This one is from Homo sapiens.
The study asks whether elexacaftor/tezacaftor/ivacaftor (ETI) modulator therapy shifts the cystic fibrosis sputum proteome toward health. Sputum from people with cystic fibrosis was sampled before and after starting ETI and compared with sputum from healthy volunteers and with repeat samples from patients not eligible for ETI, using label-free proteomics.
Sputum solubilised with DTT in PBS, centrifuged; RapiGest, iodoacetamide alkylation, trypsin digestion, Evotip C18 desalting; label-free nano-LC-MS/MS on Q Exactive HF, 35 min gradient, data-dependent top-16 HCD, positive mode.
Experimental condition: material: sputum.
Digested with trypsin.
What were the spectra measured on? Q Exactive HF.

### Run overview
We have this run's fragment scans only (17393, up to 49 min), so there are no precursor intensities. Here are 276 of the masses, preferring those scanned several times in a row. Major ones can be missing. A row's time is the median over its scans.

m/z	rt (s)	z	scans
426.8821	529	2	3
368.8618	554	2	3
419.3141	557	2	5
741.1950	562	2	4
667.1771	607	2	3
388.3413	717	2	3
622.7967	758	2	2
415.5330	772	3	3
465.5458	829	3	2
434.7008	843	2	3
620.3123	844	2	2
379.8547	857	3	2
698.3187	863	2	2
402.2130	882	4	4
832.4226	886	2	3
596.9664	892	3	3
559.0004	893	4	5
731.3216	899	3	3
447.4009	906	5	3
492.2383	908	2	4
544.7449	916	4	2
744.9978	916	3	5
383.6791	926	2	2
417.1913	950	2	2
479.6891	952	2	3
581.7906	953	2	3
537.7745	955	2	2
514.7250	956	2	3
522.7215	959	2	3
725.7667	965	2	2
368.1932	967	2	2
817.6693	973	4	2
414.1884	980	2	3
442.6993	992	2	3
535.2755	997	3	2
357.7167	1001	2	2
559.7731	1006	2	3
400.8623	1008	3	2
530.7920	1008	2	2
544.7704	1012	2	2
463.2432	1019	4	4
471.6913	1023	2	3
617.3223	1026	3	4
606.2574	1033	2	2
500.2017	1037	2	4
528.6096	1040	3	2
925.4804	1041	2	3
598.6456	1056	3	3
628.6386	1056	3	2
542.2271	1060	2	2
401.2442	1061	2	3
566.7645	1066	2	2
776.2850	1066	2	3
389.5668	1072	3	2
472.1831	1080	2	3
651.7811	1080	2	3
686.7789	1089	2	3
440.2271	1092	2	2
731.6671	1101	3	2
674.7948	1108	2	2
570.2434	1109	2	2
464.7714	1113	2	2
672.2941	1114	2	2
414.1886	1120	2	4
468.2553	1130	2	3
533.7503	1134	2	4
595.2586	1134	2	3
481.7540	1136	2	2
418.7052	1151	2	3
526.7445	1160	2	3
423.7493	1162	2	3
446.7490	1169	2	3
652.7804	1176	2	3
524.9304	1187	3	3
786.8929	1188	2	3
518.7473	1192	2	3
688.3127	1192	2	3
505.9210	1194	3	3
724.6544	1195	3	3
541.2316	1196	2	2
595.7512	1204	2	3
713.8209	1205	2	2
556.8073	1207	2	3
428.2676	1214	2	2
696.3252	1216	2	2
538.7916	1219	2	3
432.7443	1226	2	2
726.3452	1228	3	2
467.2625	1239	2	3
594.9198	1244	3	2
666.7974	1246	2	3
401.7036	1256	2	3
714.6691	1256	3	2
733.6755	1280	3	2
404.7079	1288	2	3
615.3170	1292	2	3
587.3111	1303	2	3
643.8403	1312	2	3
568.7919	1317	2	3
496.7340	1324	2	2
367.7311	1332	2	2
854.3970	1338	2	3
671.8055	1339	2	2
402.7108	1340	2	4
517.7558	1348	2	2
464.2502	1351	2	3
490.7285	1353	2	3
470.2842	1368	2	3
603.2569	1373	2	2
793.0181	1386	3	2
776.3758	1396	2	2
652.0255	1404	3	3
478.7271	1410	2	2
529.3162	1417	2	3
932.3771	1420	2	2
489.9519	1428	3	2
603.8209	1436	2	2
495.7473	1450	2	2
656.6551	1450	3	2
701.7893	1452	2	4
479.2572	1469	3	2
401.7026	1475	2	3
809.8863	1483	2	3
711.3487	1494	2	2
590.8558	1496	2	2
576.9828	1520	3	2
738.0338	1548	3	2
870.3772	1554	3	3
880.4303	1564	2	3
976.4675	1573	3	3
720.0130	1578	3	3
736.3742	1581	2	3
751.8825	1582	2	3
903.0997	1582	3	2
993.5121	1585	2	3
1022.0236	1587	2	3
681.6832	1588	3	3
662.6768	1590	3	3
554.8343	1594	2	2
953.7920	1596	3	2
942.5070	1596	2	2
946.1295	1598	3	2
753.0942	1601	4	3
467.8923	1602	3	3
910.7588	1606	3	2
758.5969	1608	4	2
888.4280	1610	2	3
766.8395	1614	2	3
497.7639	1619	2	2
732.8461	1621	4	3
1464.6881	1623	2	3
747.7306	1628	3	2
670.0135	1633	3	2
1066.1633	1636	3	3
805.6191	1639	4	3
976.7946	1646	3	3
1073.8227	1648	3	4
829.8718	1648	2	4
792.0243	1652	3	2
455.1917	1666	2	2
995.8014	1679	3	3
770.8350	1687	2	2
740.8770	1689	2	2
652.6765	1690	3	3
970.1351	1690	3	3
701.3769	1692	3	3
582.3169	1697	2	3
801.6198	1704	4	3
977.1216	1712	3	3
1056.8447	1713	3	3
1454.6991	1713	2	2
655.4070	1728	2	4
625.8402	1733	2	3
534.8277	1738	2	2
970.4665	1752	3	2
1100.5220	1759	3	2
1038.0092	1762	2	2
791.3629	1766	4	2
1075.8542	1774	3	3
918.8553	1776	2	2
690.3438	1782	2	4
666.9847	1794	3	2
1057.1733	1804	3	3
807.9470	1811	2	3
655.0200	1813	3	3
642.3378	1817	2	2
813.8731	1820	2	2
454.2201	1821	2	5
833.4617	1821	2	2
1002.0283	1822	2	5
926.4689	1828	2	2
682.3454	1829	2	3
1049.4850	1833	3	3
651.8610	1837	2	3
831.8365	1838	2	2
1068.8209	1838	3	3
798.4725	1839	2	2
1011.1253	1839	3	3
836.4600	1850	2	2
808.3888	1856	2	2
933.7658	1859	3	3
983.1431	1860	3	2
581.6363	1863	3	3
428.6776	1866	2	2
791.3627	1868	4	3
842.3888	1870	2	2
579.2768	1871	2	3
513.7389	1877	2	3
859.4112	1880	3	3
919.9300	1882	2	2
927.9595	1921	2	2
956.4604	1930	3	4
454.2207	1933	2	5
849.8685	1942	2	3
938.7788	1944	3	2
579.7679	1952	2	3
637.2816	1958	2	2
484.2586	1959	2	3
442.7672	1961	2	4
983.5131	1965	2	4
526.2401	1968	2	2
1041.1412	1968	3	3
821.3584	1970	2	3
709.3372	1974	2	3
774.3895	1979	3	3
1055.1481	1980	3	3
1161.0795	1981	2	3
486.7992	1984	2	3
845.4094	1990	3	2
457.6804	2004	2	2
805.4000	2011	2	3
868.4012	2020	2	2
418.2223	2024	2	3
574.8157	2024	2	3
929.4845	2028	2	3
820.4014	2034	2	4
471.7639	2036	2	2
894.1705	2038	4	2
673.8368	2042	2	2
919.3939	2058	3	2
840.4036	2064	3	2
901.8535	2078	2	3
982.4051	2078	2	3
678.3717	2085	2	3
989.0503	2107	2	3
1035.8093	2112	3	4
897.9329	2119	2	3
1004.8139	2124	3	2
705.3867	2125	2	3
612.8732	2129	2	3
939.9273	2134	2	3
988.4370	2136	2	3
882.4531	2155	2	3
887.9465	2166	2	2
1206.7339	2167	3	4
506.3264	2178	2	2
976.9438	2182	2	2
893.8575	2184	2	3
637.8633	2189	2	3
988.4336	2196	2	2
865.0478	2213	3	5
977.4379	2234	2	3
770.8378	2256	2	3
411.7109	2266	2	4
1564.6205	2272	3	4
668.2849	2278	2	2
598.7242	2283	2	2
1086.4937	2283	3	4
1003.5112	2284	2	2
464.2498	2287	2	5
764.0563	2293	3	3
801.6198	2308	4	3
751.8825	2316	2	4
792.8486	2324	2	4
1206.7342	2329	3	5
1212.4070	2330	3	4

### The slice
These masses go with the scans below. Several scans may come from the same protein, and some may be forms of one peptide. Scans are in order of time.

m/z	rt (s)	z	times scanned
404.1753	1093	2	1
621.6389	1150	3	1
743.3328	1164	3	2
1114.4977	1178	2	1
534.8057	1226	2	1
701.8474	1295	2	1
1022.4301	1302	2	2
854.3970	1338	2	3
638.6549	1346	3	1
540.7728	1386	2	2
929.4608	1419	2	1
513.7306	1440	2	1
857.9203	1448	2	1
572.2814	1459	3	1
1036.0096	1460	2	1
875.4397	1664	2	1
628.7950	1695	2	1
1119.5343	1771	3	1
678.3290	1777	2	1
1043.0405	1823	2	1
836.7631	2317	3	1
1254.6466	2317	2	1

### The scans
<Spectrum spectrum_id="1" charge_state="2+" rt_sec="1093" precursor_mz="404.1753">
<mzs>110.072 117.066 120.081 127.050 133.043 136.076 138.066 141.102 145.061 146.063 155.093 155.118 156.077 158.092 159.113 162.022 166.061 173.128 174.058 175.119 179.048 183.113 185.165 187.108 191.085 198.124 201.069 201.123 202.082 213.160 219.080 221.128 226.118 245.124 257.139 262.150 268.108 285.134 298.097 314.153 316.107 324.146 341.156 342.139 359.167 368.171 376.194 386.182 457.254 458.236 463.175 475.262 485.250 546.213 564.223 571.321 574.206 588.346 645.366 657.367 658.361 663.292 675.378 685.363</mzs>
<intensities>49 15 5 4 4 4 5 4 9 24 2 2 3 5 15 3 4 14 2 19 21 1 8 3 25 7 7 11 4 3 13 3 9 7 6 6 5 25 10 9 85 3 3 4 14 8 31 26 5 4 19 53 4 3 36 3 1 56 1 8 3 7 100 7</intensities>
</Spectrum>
Assignment: GSVTFHC(cam) - secure
From: Polymeric immunoglobulin receptor (PIGR, P01833)
Peak identities: 179.048 -> y1, 316.107 -> y2, 463.175 -> y3, 564.223 -> y4, 663.292 -> y5, 145.061 -> b2, 298.097 -> y2-H2O, 546.213 -> y4-H2O, 127.050 -> b2-H2O, 226.118 -> b3-H2O, 117.066 -> a2, 368.171 -> int. TFH-H2O, 386.182 -> int. TFH, 485.250 -> int. VTFH, 110.072 -> immonium H, 120.081 -> immonium F, 133.043 -> immonium C(cam)

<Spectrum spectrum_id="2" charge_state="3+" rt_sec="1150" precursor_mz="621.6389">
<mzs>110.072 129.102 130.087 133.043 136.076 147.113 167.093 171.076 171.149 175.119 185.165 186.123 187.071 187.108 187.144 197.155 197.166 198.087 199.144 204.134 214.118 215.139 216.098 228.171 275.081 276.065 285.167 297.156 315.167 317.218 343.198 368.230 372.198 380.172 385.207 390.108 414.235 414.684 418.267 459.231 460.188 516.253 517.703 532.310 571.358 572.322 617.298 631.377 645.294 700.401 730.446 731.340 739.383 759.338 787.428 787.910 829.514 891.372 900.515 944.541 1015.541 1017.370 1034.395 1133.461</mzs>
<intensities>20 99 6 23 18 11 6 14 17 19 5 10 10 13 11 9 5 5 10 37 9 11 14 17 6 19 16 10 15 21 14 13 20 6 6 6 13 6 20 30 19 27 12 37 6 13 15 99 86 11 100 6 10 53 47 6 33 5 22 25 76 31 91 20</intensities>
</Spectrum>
Assignment: RQSSGENC(cam)DVVVNTLGK - secure
From: Polymeric immunoglobulin receptor (PIGR, P01833)
Peak identities: 147.113 -> y1, 204.134 -> y2, 317.218 -> y3, 418.267 -> y4, 532.310 -> y5, 631.377 -> y6, 730.446 -> y7, 829.514 -> y8, 944.541 -> y9, 285.167 -> b2, 372.198 -> b3, 459.231 -> b4, 516.253 -> b5, 645.294 -> b6, 759.338 -> b7, 380.172 -> b7 2+, 460.188 -> b8 2+, 1034.395 -> b9, 517.703 -> b9 2+, 1133.461 -> b10, 129.102 -> y1-H2O, 130.087 -> y1-NH3, 186.123 -> y2-H2O, 187.108 -> y2-NH3, 1017.370 -> b9-NH3, 617.298 -> a6, 731.340 -> a7, 171.149 -> int. VV-CO, 187.071 -> int. GE, 187.144 -> int. TL-CO, 198.087 -> int. QS-H2O, 199.144 -> int. VV, 214.118 -> int. VN, 215.139 -> int. TL, 216.098 -> int. QS, 275.081 -> int. NC(cam), 276.065 -> int. C(cam)D, 297.156 -> int. VNT-H2O, 315.167 -> int. VNT, 390.108 -> int. NC(cam)D, 414.235 -> int. VVNT, 133.043 -> immonium C(cam)

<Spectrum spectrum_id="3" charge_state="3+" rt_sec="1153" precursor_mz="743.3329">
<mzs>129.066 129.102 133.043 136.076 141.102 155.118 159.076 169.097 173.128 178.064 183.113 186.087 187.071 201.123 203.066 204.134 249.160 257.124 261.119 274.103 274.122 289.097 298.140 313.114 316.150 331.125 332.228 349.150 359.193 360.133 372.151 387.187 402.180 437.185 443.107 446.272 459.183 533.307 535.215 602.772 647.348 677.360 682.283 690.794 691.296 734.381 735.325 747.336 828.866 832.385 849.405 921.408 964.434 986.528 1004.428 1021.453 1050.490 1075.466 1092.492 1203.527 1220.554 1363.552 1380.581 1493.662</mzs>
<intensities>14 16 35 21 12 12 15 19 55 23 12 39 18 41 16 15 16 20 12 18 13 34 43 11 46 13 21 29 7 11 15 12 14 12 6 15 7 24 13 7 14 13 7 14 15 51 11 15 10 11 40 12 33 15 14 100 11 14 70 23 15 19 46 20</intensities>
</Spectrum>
Assignment: LSDAGQYLC(cam)QAGDDSNSNK(cam)K - uncertain; or LSDAGQYLC(cam)QAGDDSNSNKK(cam) - outside chance
Same sequence; the site is what is uncertain.
From: Polymeric immunoglobulin receptor (PIGR, P01833), if the peptide is right
Peak identities under the best match: 332.228 -> y2, 446.272 -> y3, 533.307 -> y4, 647.348 -> y5, 734.381 -> y6, 849.405 -> y7, 964.434 -> y8, 1021.453 -> y9, 1092.492 -> y10, 1220.554 -> y11, 1380.581 -> y12, 690.794 -> y12 2+, 1493.662 -> y13, 747.336 -> y13 2+, 828.866 -> y14 2+, 921.408 -> y16 2+, 201.123 -> b2, 316.150 -> b3, 387.187 -> b4, 735.325 -> b7, 129.102 -> y1-H2O, 832.385 -> y7-NH3, 1004.428 -> y9-NH3, 1075.466 -> y10-NH3, 1203.527 -> y11-NH3, 1363.552 -> y12-NH3, 682.283 -> y12-NH3 2+, 183.113 -> b2-H2O, 298.140 -> b3-H2O, 173.128 -> a2, 359.193 -> a4, 129.066 -> int. AG, 159.076 -> int. DA-CO, 186.087 -> int. GQ, 187.071 -> int. DA, 203.066 -> int. SD, 257.124 -> int. AGQ, 274.103 -> int. SDA, 274.122 -> int. LC(cam), 289.097 -> int. C(cam)Q, 331.125 -> int. SDAG, 349.150 -> int. GQY, 360.133 -> int. C(cam)QA, 372.151 -> int. DAGQ, 402.180 -> int. LC(cam)Q, 437.185 -> int. YLC(cam), 133.043 -> immonium C(cam), 136.076 -> immonium Y, 691.296 -> y12 2+ M+1

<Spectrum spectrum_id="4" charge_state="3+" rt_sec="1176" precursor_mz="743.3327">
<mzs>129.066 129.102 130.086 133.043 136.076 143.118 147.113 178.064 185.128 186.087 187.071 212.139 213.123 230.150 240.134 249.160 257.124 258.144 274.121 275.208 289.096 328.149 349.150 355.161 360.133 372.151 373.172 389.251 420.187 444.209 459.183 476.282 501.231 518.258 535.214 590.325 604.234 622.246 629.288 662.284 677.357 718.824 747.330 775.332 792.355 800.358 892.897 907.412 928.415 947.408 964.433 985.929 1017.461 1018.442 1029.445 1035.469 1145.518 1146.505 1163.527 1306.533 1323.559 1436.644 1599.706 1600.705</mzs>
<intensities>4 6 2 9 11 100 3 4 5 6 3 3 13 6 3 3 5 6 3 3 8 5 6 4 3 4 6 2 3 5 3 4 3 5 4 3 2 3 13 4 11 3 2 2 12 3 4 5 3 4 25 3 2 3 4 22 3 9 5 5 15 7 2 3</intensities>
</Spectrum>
Assignment: (cam)-LSDAGQYLC(cam)QAGDDSNSNKK - probable
From: Polymeric immunoglobulin receptor (PIGR, P01833)
Peak identities: 147.113 -> y1, 275.208 -> y2, 389.251 -> y3, 476.282 -> y4, 590.325 -> y5, 677.357 -> y6, 907.412 -> y8, 964.433 -> y9, 1035.469 -> y10, 1163.527 -> y11, 1323.559 -> y12, 662.284 -> y12 2+, 1436.644 -> y13, 718.824 -> y13 2+, 1599.706 -> y14, 800.358 -> y14 2+, 892.897 -> y16 2+, 928.415 -> y17 2+, 985.929 -> y18 2+, 1029.445 -> y19 2+, 258.144 -> b2, 373.172 -> b3, 444.209 -> b4, 501.231 -> b5, 629.288 -> b6, 792.355 -> b7, 129.102 -> y1-H2O, 130.086 -> y1-NH3, 947.408 -> y9-NH3, 1017.461 -> y10-H2O, 1018.442 -> y10-NH3, 1145.518 -> y11-H2O, 1146.505 -> y11-NH3, 1306.533 -> y12-NH3, 240.134 -> b2-H2O, 355.161 -> b3-H2O, 775.332 -> b7-NH3, 143.118 -> a1, 230.150 -> a2, 129.066 -> int. AG, 186.087 -> int. GQ, 187.071 -> int. DA, 257.124 -> int. AGQ, 274.121 -> int. LC(cam), 289.096 -> int. C(cam)Q, 349.150 -> int. GQY, 360.133 -> int. C(cam)QA, 372.151 -> int. DAGQ, 420.187 -> int. AGQY, 133.043 -> immonium C(cam), 136.076 -> immonium Y, 1600.705 -> y14 M+1

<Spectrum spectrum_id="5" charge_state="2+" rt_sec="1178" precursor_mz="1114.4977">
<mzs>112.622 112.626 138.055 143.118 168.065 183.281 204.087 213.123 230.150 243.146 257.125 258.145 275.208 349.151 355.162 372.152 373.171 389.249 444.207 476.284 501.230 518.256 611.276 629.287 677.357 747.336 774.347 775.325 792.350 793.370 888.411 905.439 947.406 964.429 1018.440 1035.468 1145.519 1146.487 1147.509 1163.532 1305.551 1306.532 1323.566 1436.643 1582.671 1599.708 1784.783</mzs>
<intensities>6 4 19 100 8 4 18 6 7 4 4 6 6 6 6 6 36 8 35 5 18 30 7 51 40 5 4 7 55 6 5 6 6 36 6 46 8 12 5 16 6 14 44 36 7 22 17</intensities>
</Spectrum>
Same neutral mass as scan 4, at another charge and at about the same time. Recurring here: scan 4's y4, y6, y9, y10, y11, y12, y13 and y14.
Assignment: (cam)-LSDAGQYLC(cam)QAGDDSNSNKK - favoured
From: Polymeric immunoglobulin receptor (PIGR, P01833), if the peptide is right
Peak identities: 275.208 -> y2, 389.249 -> y3, 476.284 -> y4, 677.357 -> y6, 964.429 -> y9, 1035.468 -> y10, 1163.532 -> y11, 1323.566 -> y12, 1436.643 -> y13, 1599.708 -> y14, 1784.783 -> y16, 258.145 -> b2, 373.171 -> b3, 444.207 -> b4, 501.230 -> b5, 629.287 -> b6, 792.350 -> b7, 905.439 -> b8, 947.406 -> y9-NH3, 1018.440 -> y10-NH3, 1145.519 -> y11-H2O, 1146.487 -> y11-NH3, 1305.551 -> y12-H2O, 1306.532 -> y12-NH3, 1582.671 -> y14-NH3, 355.162 -> b3-H2O, 611.276 -> b6-H2O, 774.347 -> b7-H2O, 775.325 -> b7-NH3, 888.411 -> b8-NH3, 143.118 -> a1, 230.150 -> a2, 243.146 -> int. NK, 257.125 -> int. AGQ, 349.151 -> int. GQY, 372.152 -> int. DAGQ

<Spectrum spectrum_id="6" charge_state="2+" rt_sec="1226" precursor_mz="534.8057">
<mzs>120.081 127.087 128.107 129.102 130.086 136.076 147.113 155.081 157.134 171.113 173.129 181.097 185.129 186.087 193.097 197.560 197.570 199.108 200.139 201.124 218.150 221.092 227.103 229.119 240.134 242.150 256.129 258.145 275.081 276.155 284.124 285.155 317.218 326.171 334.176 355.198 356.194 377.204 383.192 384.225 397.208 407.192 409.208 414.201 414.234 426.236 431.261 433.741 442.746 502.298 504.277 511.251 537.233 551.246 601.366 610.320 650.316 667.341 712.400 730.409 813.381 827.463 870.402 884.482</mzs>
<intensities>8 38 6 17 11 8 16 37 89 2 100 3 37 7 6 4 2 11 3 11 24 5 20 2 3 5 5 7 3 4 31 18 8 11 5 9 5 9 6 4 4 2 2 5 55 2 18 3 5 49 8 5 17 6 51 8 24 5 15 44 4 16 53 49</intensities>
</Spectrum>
Assignment: ALGPEVANVAK - secure
From: Polymeric immunoglobulin receptor (PIGR, P01833)
Peak identities: 147.113 -> y1, 218.150 -> y2, 317.218 -> y3, 431.261 -> y4, 502.298 -> y5, 601.366 -> y6, 730.409 -> y7, 827.463 -> y8, 414.234 -> y8 2+, 884.482 -> y9, 442.746 -> y9 2+, 185.129 -> b2, 242.150 -> b3, 129.102 -> y1-H2O, 130.086 -> y1-NH3, 200.139 -> y2-H2O, 201.124 -> y2-NH3, 712.400 -> y7-H2O, 433.741 -> y9-H2O 2+, 157.134 -> a2, 127.087 -> int. GP-CO, 155.081 -> int. GP, 171.113 -> int. LG, 186.087 -> int. AN, 199.108 -> int. PE-CO, 227.103 -> int. PE, 229.119 -> int. EV, 284.124 -> int. GPE, 285.155 -> int. VAN, 326.171 -> int. PEV, 356.194 -> int. ANVA, 383.192 -> int. GPEV, 384.225 -> int. VANV, 397.208 -> int. LGPE, 414.201 -> int. EVAN, 511.251 -> int. PEVAN, 610.320 -> int. PEVANV

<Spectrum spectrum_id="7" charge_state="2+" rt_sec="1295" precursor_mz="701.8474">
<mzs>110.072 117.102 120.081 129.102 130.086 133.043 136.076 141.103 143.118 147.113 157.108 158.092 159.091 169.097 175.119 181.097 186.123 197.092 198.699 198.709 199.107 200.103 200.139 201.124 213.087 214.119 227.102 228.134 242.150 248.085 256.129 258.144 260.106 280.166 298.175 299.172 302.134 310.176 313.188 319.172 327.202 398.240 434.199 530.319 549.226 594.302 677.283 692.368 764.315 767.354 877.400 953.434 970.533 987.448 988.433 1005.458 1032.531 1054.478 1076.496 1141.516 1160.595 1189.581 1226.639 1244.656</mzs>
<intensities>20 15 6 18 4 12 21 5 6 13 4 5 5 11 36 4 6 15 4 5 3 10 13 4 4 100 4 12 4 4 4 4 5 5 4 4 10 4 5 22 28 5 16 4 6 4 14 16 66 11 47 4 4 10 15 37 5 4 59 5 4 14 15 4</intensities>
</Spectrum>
Assignment: VNIAQLSQDDSGR - secure
From: Polymeric immunoglobulin receptor (PIGR, P01833)
Peak identities: 175.119 -> y1, 319.172 -> y3, 434.199 -> y4, 549.226 -> y5, 677.283 -> y6, 764.315 -> y7, 877.400 -> y8, 1005.458 -> y9, 1076.496 -> y10, 1189.581 -> y11, 214.119 -> b2, 327.202 -> b3, 398.240 -> b4, 157.108 -> y1-H2O, 158.092 -> y1-NH3, 987.448 -> y9-H2O, 988.433 -> y9-NH3, 197.092 -> b2-NH3, 310.176 -> b3-NH3, 186.123 -> a2, 200.103 -> int. AQ, 200.139 -> int. NI-CO, 201.124 -> int. LS, 228.134 -> int. NI, 242.150 -> int. QL, 299.172 -> int. NIA, 313.188 -> int. IAQ

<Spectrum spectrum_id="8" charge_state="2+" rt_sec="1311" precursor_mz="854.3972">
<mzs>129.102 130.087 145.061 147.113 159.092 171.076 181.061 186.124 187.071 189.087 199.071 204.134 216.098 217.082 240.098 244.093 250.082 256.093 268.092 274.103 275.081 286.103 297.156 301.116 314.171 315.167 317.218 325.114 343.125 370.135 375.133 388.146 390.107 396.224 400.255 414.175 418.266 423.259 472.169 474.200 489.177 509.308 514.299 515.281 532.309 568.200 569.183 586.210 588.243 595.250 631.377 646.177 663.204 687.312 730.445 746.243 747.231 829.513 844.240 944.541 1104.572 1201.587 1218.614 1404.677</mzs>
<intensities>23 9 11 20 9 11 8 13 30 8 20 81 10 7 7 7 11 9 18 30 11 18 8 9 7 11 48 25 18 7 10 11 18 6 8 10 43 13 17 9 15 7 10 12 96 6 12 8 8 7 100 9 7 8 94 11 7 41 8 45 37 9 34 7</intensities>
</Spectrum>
Relative to scan 2, this peptide measures about 155.12 Da lighter. The peaks in common include scan 2's y2, y3, y4, y5, y6, y7, y8 and y9. Moved by the same mass: that scan's b3 to 217.082 (b2 here).
Assignment: Q(deam)SSGENC(cam)DVVVNTLGK - secure
From: Polymeric immunoglobulin receptor (PIGR, P01833)
Peak identities: 147.113 -> y1, 204.134 -> y2, 317.218 -> y3, 418.266 -> y4, 532.309 -> y5, 631.377 -> y6, 730.445 -> y7, 829.513 -> y8, 944.541 -> y9, 1104.572 -> y10, 1218.614 -> y11, 1404.677 -> y13, 217.082 -> b2, 129.102 -> y1-H2O, 130.087 -> y1-NH3, 186.124 -> y2-H2O, 400.255 -> y4-H2O, 514.299 -> y5-H2O, 515.281 -> y5-NH3, 1201.587 -> y11-NH3, 199.071 -> b2-H2O, 286.103 -> b3-H2O, 343.125 -> b4-H2O, 472.169 -> b5-H2O, 586.210 -> b6-H2O, 746.243 -> b7-H2O, 747.231 -> b7-NH3, 189.087 -> a2, 145.061 -> int. SG, 187.071 -> int. GE, 216.098 -> int. NT, 244.093 -> int. EN, 256.093 -> int. SGE-H2O, 274.103 -> int. SGE, 275.081 -> int. NC(cam), 297.156 -> int. VNT-H2O, 301.116 -> int. GEN, 314.171 -> int. DVV, 315.167 -> int. VNT, 375.133 -> int. C(cam)DV, 388.146 -> int. SGEN, 390.107 -> int. NC(cam)D, 474.200 -> int. C(cam)DVV, 489.177 -> int. NC(cam)DV

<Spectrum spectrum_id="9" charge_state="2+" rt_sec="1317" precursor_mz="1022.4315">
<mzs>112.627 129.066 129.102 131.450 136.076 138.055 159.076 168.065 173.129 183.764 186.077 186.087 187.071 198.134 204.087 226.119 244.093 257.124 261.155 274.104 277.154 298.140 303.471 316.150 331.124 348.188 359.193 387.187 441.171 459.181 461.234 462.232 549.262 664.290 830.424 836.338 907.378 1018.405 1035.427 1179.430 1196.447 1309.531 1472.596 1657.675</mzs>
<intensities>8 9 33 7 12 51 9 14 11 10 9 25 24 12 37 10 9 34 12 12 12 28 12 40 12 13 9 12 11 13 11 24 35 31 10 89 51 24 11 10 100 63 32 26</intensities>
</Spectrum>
Assignment: LSDAGQYLC(cam)Q(deam)AGDDSNSNK - secure
From: Polymeric immunoglobulin receptor (PIGR, P01833)
Peak identities: 261.155 -> y2, 348.188 -> y3, 462.232 -> y4, 549.262 -> y5, 664.290 -> y6, 836.338 -> y8, 907.378 -> y9, 1196.447 -> y11, 1309.531 -> y12, 1472.596 -> y13, 1657.675 -> y15, 316.150 -> b3, 387.187 -> b4, 129.102 -> y1-H2O, 1018.405 -> y10-H2O, 1179.430 -> y11-NH3, 298.140 -> b3-H2O, 173.129 -> a2, 359.193 -> a4, 129.066 -> int. AG, 159.076 -> int. DA-CO, 186.087 -> int. GQ, 187.071 -> int. DA, 244.093 -> int. DAG, 257.124 -> int. AGQ, 274.104 -> int. SDA, 277.154 -> int. YL, 331.124 -> int. SDAG, 136.076 -> immonium Y

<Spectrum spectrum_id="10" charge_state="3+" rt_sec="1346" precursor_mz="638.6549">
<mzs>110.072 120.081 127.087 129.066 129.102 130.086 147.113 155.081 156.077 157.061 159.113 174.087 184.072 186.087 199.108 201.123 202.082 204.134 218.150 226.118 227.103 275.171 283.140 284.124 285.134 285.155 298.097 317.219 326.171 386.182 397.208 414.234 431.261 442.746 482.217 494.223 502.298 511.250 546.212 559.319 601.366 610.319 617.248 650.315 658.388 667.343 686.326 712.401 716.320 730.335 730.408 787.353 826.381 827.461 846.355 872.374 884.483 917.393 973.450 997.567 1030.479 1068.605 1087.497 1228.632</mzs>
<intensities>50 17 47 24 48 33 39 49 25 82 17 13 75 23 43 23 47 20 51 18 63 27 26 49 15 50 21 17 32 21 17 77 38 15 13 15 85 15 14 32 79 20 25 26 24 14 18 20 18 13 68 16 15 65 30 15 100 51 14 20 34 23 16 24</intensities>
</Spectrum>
Against scan 6, this peptide measures about 845.35 Da heavier. The peaks in common include that scan's y4, y5, y6, y7, y8, y8 2+, y9 and y9 2+. Moved by the same mass: scan 6's b2 to 1030.479 (b9 here), b3 to 1087.497 (b10 here).
Assignment: (cam)-GSVTFHC(cam)ALGPEVANVAK - favoured
From: Polymeric immunoglobulin receptor (PIGR, P01833), if the peptide is right
Peak identities: 147.113 -> y1, 218.150 -> y2, 317.219 -> y3, 159.113 -> y3 2+, 431.261 -> y4, 502.298 -> y5, 601.366 -> y6, 730.408 -> y7, 827.461 -> y8, 414.234 -> y8 2+, 884.483 -> y9, 442.746 -> y9 2+, 997.567 -> y10, 1068.605 -> y11, 1228.632 -> y12, 202.082 -> b2, 686.326 -> b6, 846.355 -> b7, 917.393 -> b8, 1030.479 -> b9, 1087.497 -> b10, 129.102 -> y1-H2O, 130.086 -> y1-NH3, 201.123 -> y2-NH3, 712.401 -> y7-H2O, 184.072 -> b2-H2O, 283.140 -> b3-H2O, 174.087 -> a2, 127.087 -> int. GP-CO, 155.081 -> int. GP, 186.087 -> int. AN, 199.108 -> int. PE-CO, 227.103 -> int. PE, 284.124 -> int. GPE, 285.134 -> int. FH, 285.155 -> int. VAN, 298.097 -> int. HC(cam), 326.171 -> int. PEV, 386.182 -> int. TFH, 397.208 -> int. LGPE, 482.217 -> int. HC(cam)AL, 511.250 -> int. PEVAN, 546.212 -> int. TFHC(cam), 610.319 -> int. PEVANV, 110.072 -> immonium H, 120.081 -> immonium F

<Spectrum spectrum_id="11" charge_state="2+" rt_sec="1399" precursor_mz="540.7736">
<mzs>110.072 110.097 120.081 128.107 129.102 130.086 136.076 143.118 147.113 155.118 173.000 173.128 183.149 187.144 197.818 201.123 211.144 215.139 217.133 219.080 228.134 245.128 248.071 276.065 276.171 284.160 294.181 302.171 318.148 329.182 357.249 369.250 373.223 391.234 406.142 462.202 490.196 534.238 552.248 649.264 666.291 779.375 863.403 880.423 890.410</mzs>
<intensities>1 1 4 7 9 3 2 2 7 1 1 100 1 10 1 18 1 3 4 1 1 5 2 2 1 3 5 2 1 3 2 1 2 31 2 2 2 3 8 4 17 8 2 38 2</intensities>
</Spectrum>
Assignment: TVTIN(deam)C(cam)PFK - secure
From: Polymeric immunoglobulin receptor (PIGR, P01833)
Peak identities: 147.113 -> y1, 294.181 -> y2, 391.234 -> y3, 666.291 -> y5, 779.375 -> y6, 880.423 -> y7, 201.123 -> b2, 302.171 -> b3, 129.102 -> y1-H2O, 130.086 -> y1-NH3, 276.171 -> y2-H2O, 373.223 -> y3-H2O, 534.238 -> y4-NH3, 649.264 -> y5-NH3, 863.403 -> y7-NH3, 284.160 -> b3-H2O, 173.128 -> a2, 187.144 -> int. TI-CO, 215.139 -> int. TI, 217.133 -> int. PF-CO, 245.128 -> int. PF, 248.071 -> int. N(deam)C(cam)-CO, 276.065 -> int. N(deam)C(cam), 490.196 -> int. TIN(deam)C(cam), 120.081 -> immonium F

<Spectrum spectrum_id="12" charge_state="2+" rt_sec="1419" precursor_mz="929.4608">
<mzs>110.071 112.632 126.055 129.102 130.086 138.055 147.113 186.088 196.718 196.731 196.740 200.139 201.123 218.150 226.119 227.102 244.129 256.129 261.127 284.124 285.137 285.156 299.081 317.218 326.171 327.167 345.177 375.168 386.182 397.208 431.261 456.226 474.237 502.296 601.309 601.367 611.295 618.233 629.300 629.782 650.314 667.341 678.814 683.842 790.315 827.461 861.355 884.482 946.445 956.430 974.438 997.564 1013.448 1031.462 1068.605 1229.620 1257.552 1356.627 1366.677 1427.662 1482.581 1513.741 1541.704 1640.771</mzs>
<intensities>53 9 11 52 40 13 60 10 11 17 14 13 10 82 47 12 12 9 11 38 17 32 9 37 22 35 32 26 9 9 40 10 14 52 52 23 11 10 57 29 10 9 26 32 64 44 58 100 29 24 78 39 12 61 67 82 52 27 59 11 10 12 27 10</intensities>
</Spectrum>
Assignment: no peptide assigned

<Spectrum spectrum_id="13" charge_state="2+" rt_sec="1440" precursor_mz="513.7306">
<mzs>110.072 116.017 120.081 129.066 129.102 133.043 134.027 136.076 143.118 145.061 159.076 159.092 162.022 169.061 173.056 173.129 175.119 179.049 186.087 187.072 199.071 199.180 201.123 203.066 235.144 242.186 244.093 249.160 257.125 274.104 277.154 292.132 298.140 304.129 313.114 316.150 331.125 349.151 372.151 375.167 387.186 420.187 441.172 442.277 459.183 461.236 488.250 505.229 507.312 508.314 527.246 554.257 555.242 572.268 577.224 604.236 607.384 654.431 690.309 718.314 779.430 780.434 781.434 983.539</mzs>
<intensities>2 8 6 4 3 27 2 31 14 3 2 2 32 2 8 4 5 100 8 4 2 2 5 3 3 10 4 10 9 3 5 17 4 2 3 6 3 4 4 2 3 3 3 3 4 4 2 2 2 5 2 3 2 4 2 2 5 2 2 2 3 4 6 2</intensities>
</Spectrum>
Relative to scan 9, the neutral mass is about 1017.40 Da lighter. Recurring here: scan 9's b3 and b4. Shifted by that mass: scan 9's y11 to 179.049 (y1 here), y12 to 292.132 (y2 here).
Assignment: LSDAGQYLC(cam) - secure
From: Polymeric immunoglobulin receptor (PIGR, P01833)
Peak identities: 179.049 -> y1, 292.132 -> y2, 201.123 -> b2, 316.150 -> b3, 387.186 -> b4, 572.268 -> b6, 298.140 -> b3-H2O, 554.257 -> b6-H2O, 555.242 -> b6-NH3, 173.129 -> a2, 129.066 -> int. AG, 159.076 -> int. DA-CO, 186.087 -> int. GQ, 187.072 -> int. DA, 203.066 -> int. SD, 244.093 -> int. DAG, 249.160 -> int. YL-CO, 257.125 -> int. AGQ, 274.104 -> int. SDA, 277.154 -> int. YL, 331.125 -> int. SDAG, 349.151 -> int. GQY, 372.151 -> int. DAGQ, 420.187 -> int. AGQY, 133.043 -> immonium C(cam), 136.076 -> immonium Y

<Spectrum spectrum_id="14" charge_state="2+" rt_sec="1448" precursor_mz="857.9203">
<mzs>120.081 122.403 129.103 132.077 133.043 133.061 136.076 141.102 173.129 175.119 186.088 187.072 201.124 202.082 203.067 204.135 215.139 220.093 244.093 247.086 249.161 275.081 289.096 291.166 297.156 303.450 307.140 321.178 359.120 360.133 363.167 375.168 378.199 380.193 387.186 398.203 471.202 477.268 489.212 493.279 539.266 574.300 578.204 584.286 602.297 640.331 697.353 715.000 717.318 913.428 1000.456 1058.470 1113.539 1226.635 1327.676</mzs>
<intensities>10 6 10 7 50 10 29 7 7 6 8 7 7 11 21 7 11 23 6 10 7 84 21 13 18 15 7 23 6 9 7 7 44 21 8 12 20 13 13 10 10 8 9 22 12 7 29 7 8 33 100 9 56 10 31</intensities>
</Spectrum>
Assignment: no reliable match

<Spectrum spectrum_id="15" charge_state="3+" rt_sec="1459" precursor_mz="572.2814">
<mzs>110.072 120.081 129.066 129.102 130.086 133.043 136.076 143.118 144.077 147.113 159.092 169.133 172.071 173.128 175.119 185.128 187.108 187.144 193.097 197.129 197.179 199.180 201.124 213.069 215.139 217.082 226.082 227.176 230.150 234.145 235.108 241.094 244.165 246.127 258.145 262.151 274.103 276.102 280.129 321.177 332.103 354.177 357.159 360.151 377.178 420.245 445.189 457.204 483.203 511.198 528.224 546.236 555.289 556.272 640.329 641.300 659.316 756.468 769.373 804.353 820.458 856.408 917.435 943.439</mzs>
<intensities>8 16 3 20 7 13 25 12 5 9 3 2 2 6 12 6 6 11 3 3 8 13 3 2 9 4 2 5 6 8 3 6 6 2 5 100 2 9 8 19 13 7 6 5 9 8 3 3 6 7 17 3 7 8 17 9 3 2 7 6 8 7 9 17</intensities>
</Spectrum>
Assignment: (cam)-GGC(cam)ITLISSEGYVSSK - favoured
From: Polymeric immunoglobulin receptor (PIGR, P01833), if the peptide is right
Peak identities: 147.113 -> y1, 234.145 -> y2, 321.177 -> y3, 420.245 -> y4, 640.329 -> y6, 769.373 -> y7, 856.408 -> y8, 943.439 -> y9, 172.071 -> b2, 332.103 -> b3, 445.189 -> b4, 546.236 -> b5, 659.316 -> b6, 129.102 -> y1-H2O, 130.086 -> y1-NH3, 528.224 -> b5-H2O, 641.300 -> b6-H2O, 144.077 -> a2, 274.103 -> int. SEG, 133.043 -> immonium C(cam), 136.076 -> immonium Y

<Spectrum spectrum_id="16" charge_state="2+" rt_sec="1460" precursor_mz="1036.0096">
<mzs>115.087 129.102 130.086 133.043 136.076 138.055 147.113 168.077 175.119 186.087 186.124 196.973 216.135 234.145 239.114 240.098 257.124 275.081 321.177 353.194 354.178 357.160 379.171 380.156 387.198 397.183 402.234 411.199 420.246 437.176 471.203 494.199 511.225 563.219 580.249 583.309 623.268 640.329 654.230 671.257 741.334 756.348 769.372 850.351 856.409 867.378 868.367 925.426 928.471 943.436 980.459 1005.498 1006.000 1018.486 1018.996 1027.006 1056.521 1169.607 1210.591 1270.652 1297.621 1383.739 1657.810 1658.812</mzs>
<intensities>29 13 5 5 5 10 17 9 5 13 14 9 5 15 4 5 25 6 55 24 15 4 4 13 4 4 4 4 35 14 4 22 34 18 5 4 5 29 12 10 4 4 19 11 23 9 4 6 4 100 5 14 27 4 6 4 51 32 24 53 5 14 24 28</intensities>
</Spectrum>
Assignment: Q(deam)GARGGC(cam)ITLISSEGYVSSK - probable
From: Polymeric immunoglobulin receptor (PIGR, P01833)
Peak identities: 147.113 -> y1, 234.145 -> y2, 321.177 -> y3, 420.246 -> y4, 583.309 -> y5, 640.329 -> y6, 769.372 -> y7, 856.409 -> y8, 943.436 -> y9, 1056.521 -> y10, 1169.607 -> y11, 1270.652 -> y12, 1383.739 -> y13, 1657.810 -> y16, 129.102 -> y1-H2O, 130.086 -> y1-NH3, 216.135 -> y2-H2O, 402.234 -> y4-H2O, 925.426 -> y9-H2O, 240.098 -> b3-H2O, 397.183 -> b4-NH3, 511.225 -> b6-NH3, 671.257 -> b7-NH3, 1027.006 -> p-H2O 2+, 275.081 -> int. GGC(cam), 133.043 -> immonium C(cam), 136.076 -> immonium Y, 1658.812 -> y16 M+1

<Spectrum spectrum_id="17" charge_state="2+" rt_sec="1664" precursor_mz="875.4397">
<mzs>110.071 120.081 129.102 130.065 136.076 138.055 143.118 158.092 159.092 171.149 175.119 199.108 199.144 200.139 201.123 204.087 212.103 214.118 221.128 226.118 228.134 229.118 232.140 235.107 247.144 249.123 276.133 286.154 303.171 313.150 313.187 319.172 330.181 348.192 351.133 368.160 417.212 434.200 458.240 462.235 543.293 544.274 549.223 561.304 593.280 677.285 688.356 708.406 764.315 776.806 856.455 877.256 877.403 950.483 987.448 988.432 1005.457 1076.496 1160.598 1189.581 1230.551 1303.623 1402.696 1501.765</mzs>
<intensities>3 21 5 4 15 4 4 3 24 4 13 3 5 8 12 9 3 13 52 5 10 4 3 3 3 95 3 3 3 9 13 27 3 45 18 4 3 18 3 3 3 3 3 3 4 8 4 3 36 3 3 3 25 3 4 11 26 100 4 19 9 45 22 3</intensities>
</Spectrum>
Relative to scan 7, this peptide measures about 347.18 Da heavier. Recurring here: that scan's y4, y5, y6, y7, y8, y9, y10 and y11. Moved by the same mass: that scan's b2 to 561.304 (b5 here).
Assignment: TFVVNIAQLSQDDSGR - secure
From: Polymeric immunoglobulin receptor (PIGR, P01833)
Peak identities: 175.119 -> y1, 232.140 -> y2, 319.172 -> y3, 434.200 -> y4, 549.223 -> y5, 677.285 -> y6, 764.315 -> y7, 877.403 -> y8, 1005.457 -> y9, 1076.496 -> y10, 1189.581 -> y11, 1303.623 -> y12, 1402.696 -> y13, 1501.765 -> y14, 249.123 -> b2, 348.192 -> b3, 561.304 -> b5, 158.092 -> y1-NH3, 987.448 -> y9-H2O, 988.432 -> y9-NH3, 330.181 -> b3-H2O, 543.293 -> b5-H2O, 544.274 -> b5-NH3, 856.455 -> b8-NH3, 221.128 -> a2, 171.149 -> int. VV-CO, 199.144 -> int. VV, 200.139 -> int. NI-CO, 201.123 -> int. LS, 214.118 -> int. VN, 228.134 -> int. NI, 247.144 -> int. FV, 313.187 -> int. VVN, 120.081 -> immonium F

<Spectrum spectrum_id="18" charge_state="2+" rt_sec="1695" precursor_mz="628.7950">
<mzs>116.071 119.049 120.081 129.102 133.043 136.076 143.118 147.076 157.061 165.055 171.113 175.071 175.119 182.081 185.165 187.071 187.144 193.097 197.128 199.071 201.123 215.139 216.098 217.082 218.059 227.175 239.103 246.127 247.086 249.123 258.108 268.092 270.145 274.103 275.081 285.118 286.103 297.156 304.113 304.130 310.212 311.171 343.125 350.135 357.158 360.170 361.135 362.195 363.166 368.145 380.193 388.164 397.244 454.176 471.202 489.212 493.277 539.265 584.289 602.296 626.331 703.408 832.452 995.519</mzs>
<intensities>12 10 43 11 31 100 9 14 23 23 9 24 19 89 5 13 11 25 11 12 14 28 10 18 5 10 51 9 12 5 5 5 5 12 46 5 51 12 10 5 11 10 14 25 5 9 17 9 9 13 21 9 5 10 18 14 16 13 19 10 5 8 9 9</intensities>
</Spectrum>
Assignment: GGC(cam)ITLISSEGY - secure
From: Polymeric immunoglobulin receptor (PIGR, P01833)
Peak identities: 182.081 -> y1, 239.103 -> y2, 368.145 -> y3, 275.081 -> b3, 388.164 -> b4, 489.212 -> b5, 602.296 -> b6, 350.135 -> y3-H2O, 471.202 -> b5-H2O, 584.289 -> b6-H2O, 247.086 -> a3, 360.170 -> a4, 274.103 -> int. SEG, 286.103 -> int. SSE-H2O, 304.113 -> int. SSE, 361.135 -> int. SSEG, 133.043 -> immonium C(cam), 136.076 -> immonium Y

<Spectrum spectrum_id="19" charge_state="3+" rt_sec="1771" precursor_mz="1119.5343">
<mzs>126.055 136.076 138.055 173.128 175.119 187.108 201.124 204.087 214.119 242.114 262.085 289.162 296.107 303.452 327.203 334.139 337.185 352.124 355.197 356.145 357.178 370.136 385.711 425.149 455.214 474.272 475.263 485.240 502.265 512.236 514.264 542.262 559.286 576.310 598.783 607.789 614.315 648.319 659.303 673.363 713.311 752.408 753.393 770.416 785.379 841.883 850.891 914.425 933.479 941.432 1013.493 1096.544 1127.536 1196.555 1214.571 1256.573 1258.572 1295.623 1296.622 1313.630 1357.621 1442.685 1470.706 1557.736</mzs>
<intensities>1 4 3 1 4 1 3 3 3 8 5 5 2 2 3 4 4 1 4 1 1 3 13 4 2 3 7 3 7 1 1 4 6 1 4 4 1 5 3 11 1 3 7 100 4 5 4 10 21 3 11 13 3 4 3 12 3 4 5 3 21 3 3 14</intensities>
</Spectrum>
Assignment: (cam)-SPIFGPEEVNSVEGNSVSITC(cam)YYPPTSVNR - outside chance
From: Polymeric immunoglobulin receptor (PIGR, P01833), if the peptide is right
Peak identities: 175.119 -> y1, 289.162 -> y2, 475.263 -> y4, 576.310 -> y5, 673.363 -> y6, 337.185 -> y6 2+, 770.416 -> y7, 385.711 -> y7 2+, 933.479 -> y8, 1096.544 -> y9, 1256.573 -> y10, 1357.621 -> y11, 1470.706 -> y12, 1557.736 -> y13, 242.114 -> b2, 355.197 -> b3, 502.265 -> b4, 559.286 -> b5, 785.379 -> b7, 914.425 -> b8, 1013.493 -> b9, 1127.536 -> b10, 1214.571 -> b11, 1313.630 -> b12, 1442.685 -> b13, 752.408 -> y7-H2O, 753.393 -> y7-NH3, 1196.555 -> b11-H2O, 1295.623 -> b12-H2O, 1296.622 -> b12-NH3, 214.119 -> a2, 327.203 -> a3, 474.272 -> a4, 173.128 -> int. SI-CO, 187.108 -> int. SV, 201.124 -> int. SI, 262.085 -> int. TC(cam), 356.145 -> int. PEE, 425.149 -> int. TC(cam)Y, 455.214 -> int. PEEV, 136.076 -> immonium Y

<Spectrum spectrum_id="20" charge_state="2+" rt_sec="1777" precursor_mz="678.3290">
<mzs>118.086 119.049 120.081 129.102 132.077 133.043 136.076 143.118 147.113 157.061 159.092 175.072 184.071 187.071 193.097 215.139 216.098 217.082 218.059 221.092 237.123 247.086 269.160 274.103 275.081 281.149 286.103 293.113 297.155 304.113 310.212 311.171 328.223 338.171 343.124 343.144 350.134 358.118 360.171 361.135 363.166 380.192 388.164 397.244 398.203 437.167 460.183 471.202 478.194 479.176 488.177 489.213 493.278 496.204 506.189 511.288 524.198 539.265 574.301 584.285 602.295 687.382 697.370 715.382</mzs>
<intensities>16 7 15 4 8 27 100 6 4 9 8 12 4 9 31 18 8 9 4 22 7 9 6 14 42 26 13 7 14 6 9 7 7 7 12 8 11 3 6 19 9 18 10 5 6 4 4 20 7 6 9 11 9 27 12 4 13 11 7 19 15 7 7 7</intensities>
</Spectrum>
Relative to scan 18, the neutral mass is about 99.07 Da heavier. The peaks in common include that scan's b3, b4, b5 and b6. Shifted by that mass: scan 18's y1 to 281.149 (y2 here), y2 to 338.171 (y3 here).
Assignment: GGC(cam)ITLISSEGYV - secure
From: Polymeric immunoglobulin receptor (PIGR, P01833)
Peak identities: 118.086 -> y1, 281.149 -> y2, 338.171 -> y3, 275.081 -> b3, 388.164 -> b4, 489.213 -> b5, 602.295 -> b6, 715.382 -> b7, 471.202 -> b5-H2O, 584.285 -> b6-H2O, 697.370 -> b7-H2O, 247.086 -> a3, 360.171 -> a4, 574.301 -> a6, 687.382 -> a7, 274.103 -> int. SEG, 286.103 -> int. SSE-H2O, 304.113 -> int. SSE, 310.212 -> int. ITL-H2O, 328.223 -> int. ITL, 350.134 -> int. EGY, 361.135 -> int. SSEG, 437.167 -> int. SEGY, 133.043 -> immonium C(cam), 136.076 -> immonium Y

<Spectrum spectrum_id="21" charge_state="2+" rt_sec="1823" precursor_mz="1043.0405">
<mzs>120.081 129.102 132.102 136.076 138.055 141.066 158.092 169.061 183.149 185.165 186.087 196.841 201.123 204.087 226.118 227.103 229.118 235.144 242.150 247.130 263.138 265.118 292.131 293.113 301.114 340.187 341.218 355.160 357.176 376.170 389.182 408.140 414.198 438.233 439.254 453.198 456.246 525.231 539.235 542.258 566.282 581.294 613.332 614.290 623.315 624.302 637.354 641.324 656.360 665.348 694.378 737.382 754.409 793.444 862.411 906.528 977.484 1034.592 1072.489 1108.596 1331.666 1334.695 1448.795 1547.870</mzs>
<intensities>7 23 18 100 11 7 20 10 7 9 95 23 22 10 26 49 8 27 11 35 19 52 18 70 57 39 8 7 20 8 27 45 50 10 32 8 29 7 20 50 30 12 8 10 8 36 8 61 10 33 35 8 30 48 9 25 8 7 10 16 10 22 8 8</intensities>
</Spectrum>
Assignment: NADLQVLKPEPELVYEDL - secure
From: Polymeric immunoglobulin receptor (PIGR, P01833)
Peak identities: 132.102 -> y1, 247.130 -> y2, 376.170 -> y3, 539.235 -> y4, 977.484 -> y8, 1331.666 -> y11, 186.087 -> b2, 301.114 -> b3, 414.198 -> b4, 542.258 -> b5, 641.324 -> b6, 754.409 -> b7, 1108.596 -> b10, 1334.695 -> b12, 229.118 -> y2-H2O, 862.411 -> y7-H2O, 169.061 -> b2-NH3, 525.231 -> b5-NH3, 623.315 -> b6-H2O, 624.302 -> b6-NH3, 737.382 -> b7-NH3, 158.092 -> a2, 613.332 -> a6, 227.103 -> int. PE, 235.144 -> int. VY-CO, 242.150 -> int. LQ, 263.138 -> int. VY, 265.118 -> int. YE-CO, 293.113 -> int. YE, 340.187 -> int. PEL, 341.218 -> int. LQV, 357.176 -> int. DLQ, 408.140 -> int. YED, 439.254 -> int. PELV, 453.198 -> int. PEPE, 456.246 -> int. DLQV, 566.282 -> int. PEPEL, 665.348 -> int. PEPELV, 136.076 -> immonium Y

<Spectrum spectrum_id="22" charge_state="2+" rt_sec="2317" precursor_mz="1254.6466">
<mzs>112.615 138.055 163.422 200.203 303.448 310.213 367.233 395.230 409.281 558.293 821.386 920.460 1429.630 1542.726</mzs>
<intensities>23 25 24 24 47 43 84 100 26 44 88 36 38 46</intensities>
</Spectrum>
Assignment: (pyro)-QIGLYPVLVIDSSGYVNPNYTGR - probable
From: Polymeric immunoglobulin receptor (PIGR, P01833)
Peak identities: 821.386 -> y7, 920.460 -> y8, 1429.630 -> y13, 1542.726 -> y14, 395.230 -> b4, 558.293 -> b5, 367.233 -> a4, 310.213 -> int. PVL, 409.281 -> int. PVLV

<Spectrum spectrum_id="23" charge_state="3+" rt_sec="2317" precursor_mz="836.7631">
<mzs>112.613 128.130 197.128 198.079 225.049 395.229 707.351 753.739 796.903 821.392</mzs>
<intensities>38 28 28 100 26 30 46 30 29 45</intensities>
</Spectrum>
Assignment: (pyro)-QIGLYPVLVIDSSGYVNPNYTGR - uncertain
From: Polymeric immunoglobulin receptor (PIGR, P01833), if the peptide is right
Peak identities: 707.351 -> y6, 821.392 -> y7, 395.229 -> b4, 197.128 -> a2

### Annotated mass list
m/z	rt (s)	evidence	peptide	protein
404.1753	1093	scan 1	GSVTFHC(cam)	PIGR
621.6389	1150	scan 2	RQSSGENC(cam)DVVVNTLGK	PIGR
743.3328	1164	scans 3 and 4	(cam)-LSDAGQYLC(cam)QAGDDSNSNKK	PIGR
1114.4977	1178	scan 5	(cam)-LSDAGQYLC(cam)QAGDDSNSNKK (uncertain)	PIGR, if the peptide is right
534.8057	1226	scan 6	ALGPEVANVAK	PIGR
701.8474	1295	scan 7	VNIAQLSQDDSGR	PIGR
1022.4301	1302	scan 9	LSDAGQYLC(cam)Q(deam)AGDDSNSNK	PIGR
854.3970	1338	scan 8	Q(deam)SSGENC(cam)DVVVNTLGK	PIGR
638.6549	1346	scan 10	(cam)-GSVTFHC(cam)ALGPEVANVAK (uncertain)	PIGR, if the peptide is right
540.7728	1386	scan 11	TVTIN(deam)C(cam)PFK	PIGR
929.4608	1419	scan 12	no label	-
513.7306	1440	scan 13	LSDAGQYLC(cam)	PIGR
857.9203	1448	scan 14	no label	-
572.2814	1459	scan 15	(cam)-GGC(cam)ITLISSEGYVSSK (uncertain)	PIGR, if the peptide is right
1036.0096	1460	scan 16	Q(deam)GARGGC(cam)ITLISSEGYVSSK	PIGR
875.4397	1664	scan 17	TFVVNIAQLSQDDSGR	PIGR
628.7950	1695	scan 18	GGC(cam)ITLISSEGY	PIGR
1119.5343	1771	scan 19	(cam)-SPIFGPEEVNSVEGNSVSITC(cam)YYPPTSVNR (only a guess)	PIGR, if the peptide is right
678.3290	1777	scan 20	GGC(cam)ITLISSEGYV	PIGR
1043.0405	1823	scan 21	NADLQVLKPEPELVYEDL	PIGR
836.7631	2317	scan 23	(pyro)-QIGLYPVLVIDSSGYVNPNYTGR (uncertain)	PIGR, if the peptide is right
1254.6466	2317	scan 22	(pyro)-QIGLYPVLVIDSSGYVNPNYTGR	PIGR

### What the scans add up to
- Scans 1, 2, 4, 6, 7, 8, 9, 11, 13, 16, 17, 18, 20, 21 and 22: 15 peptides of Polymeric immunoglobulin receptor (PIGR, P01833). These scans cover residues 58-77, 92-107, 147-155, 168-190, 212-249, 251-268 and 272-288 of its 764 residues. Scans 3, 5, 10, 15, 19 and 23 may belong here too.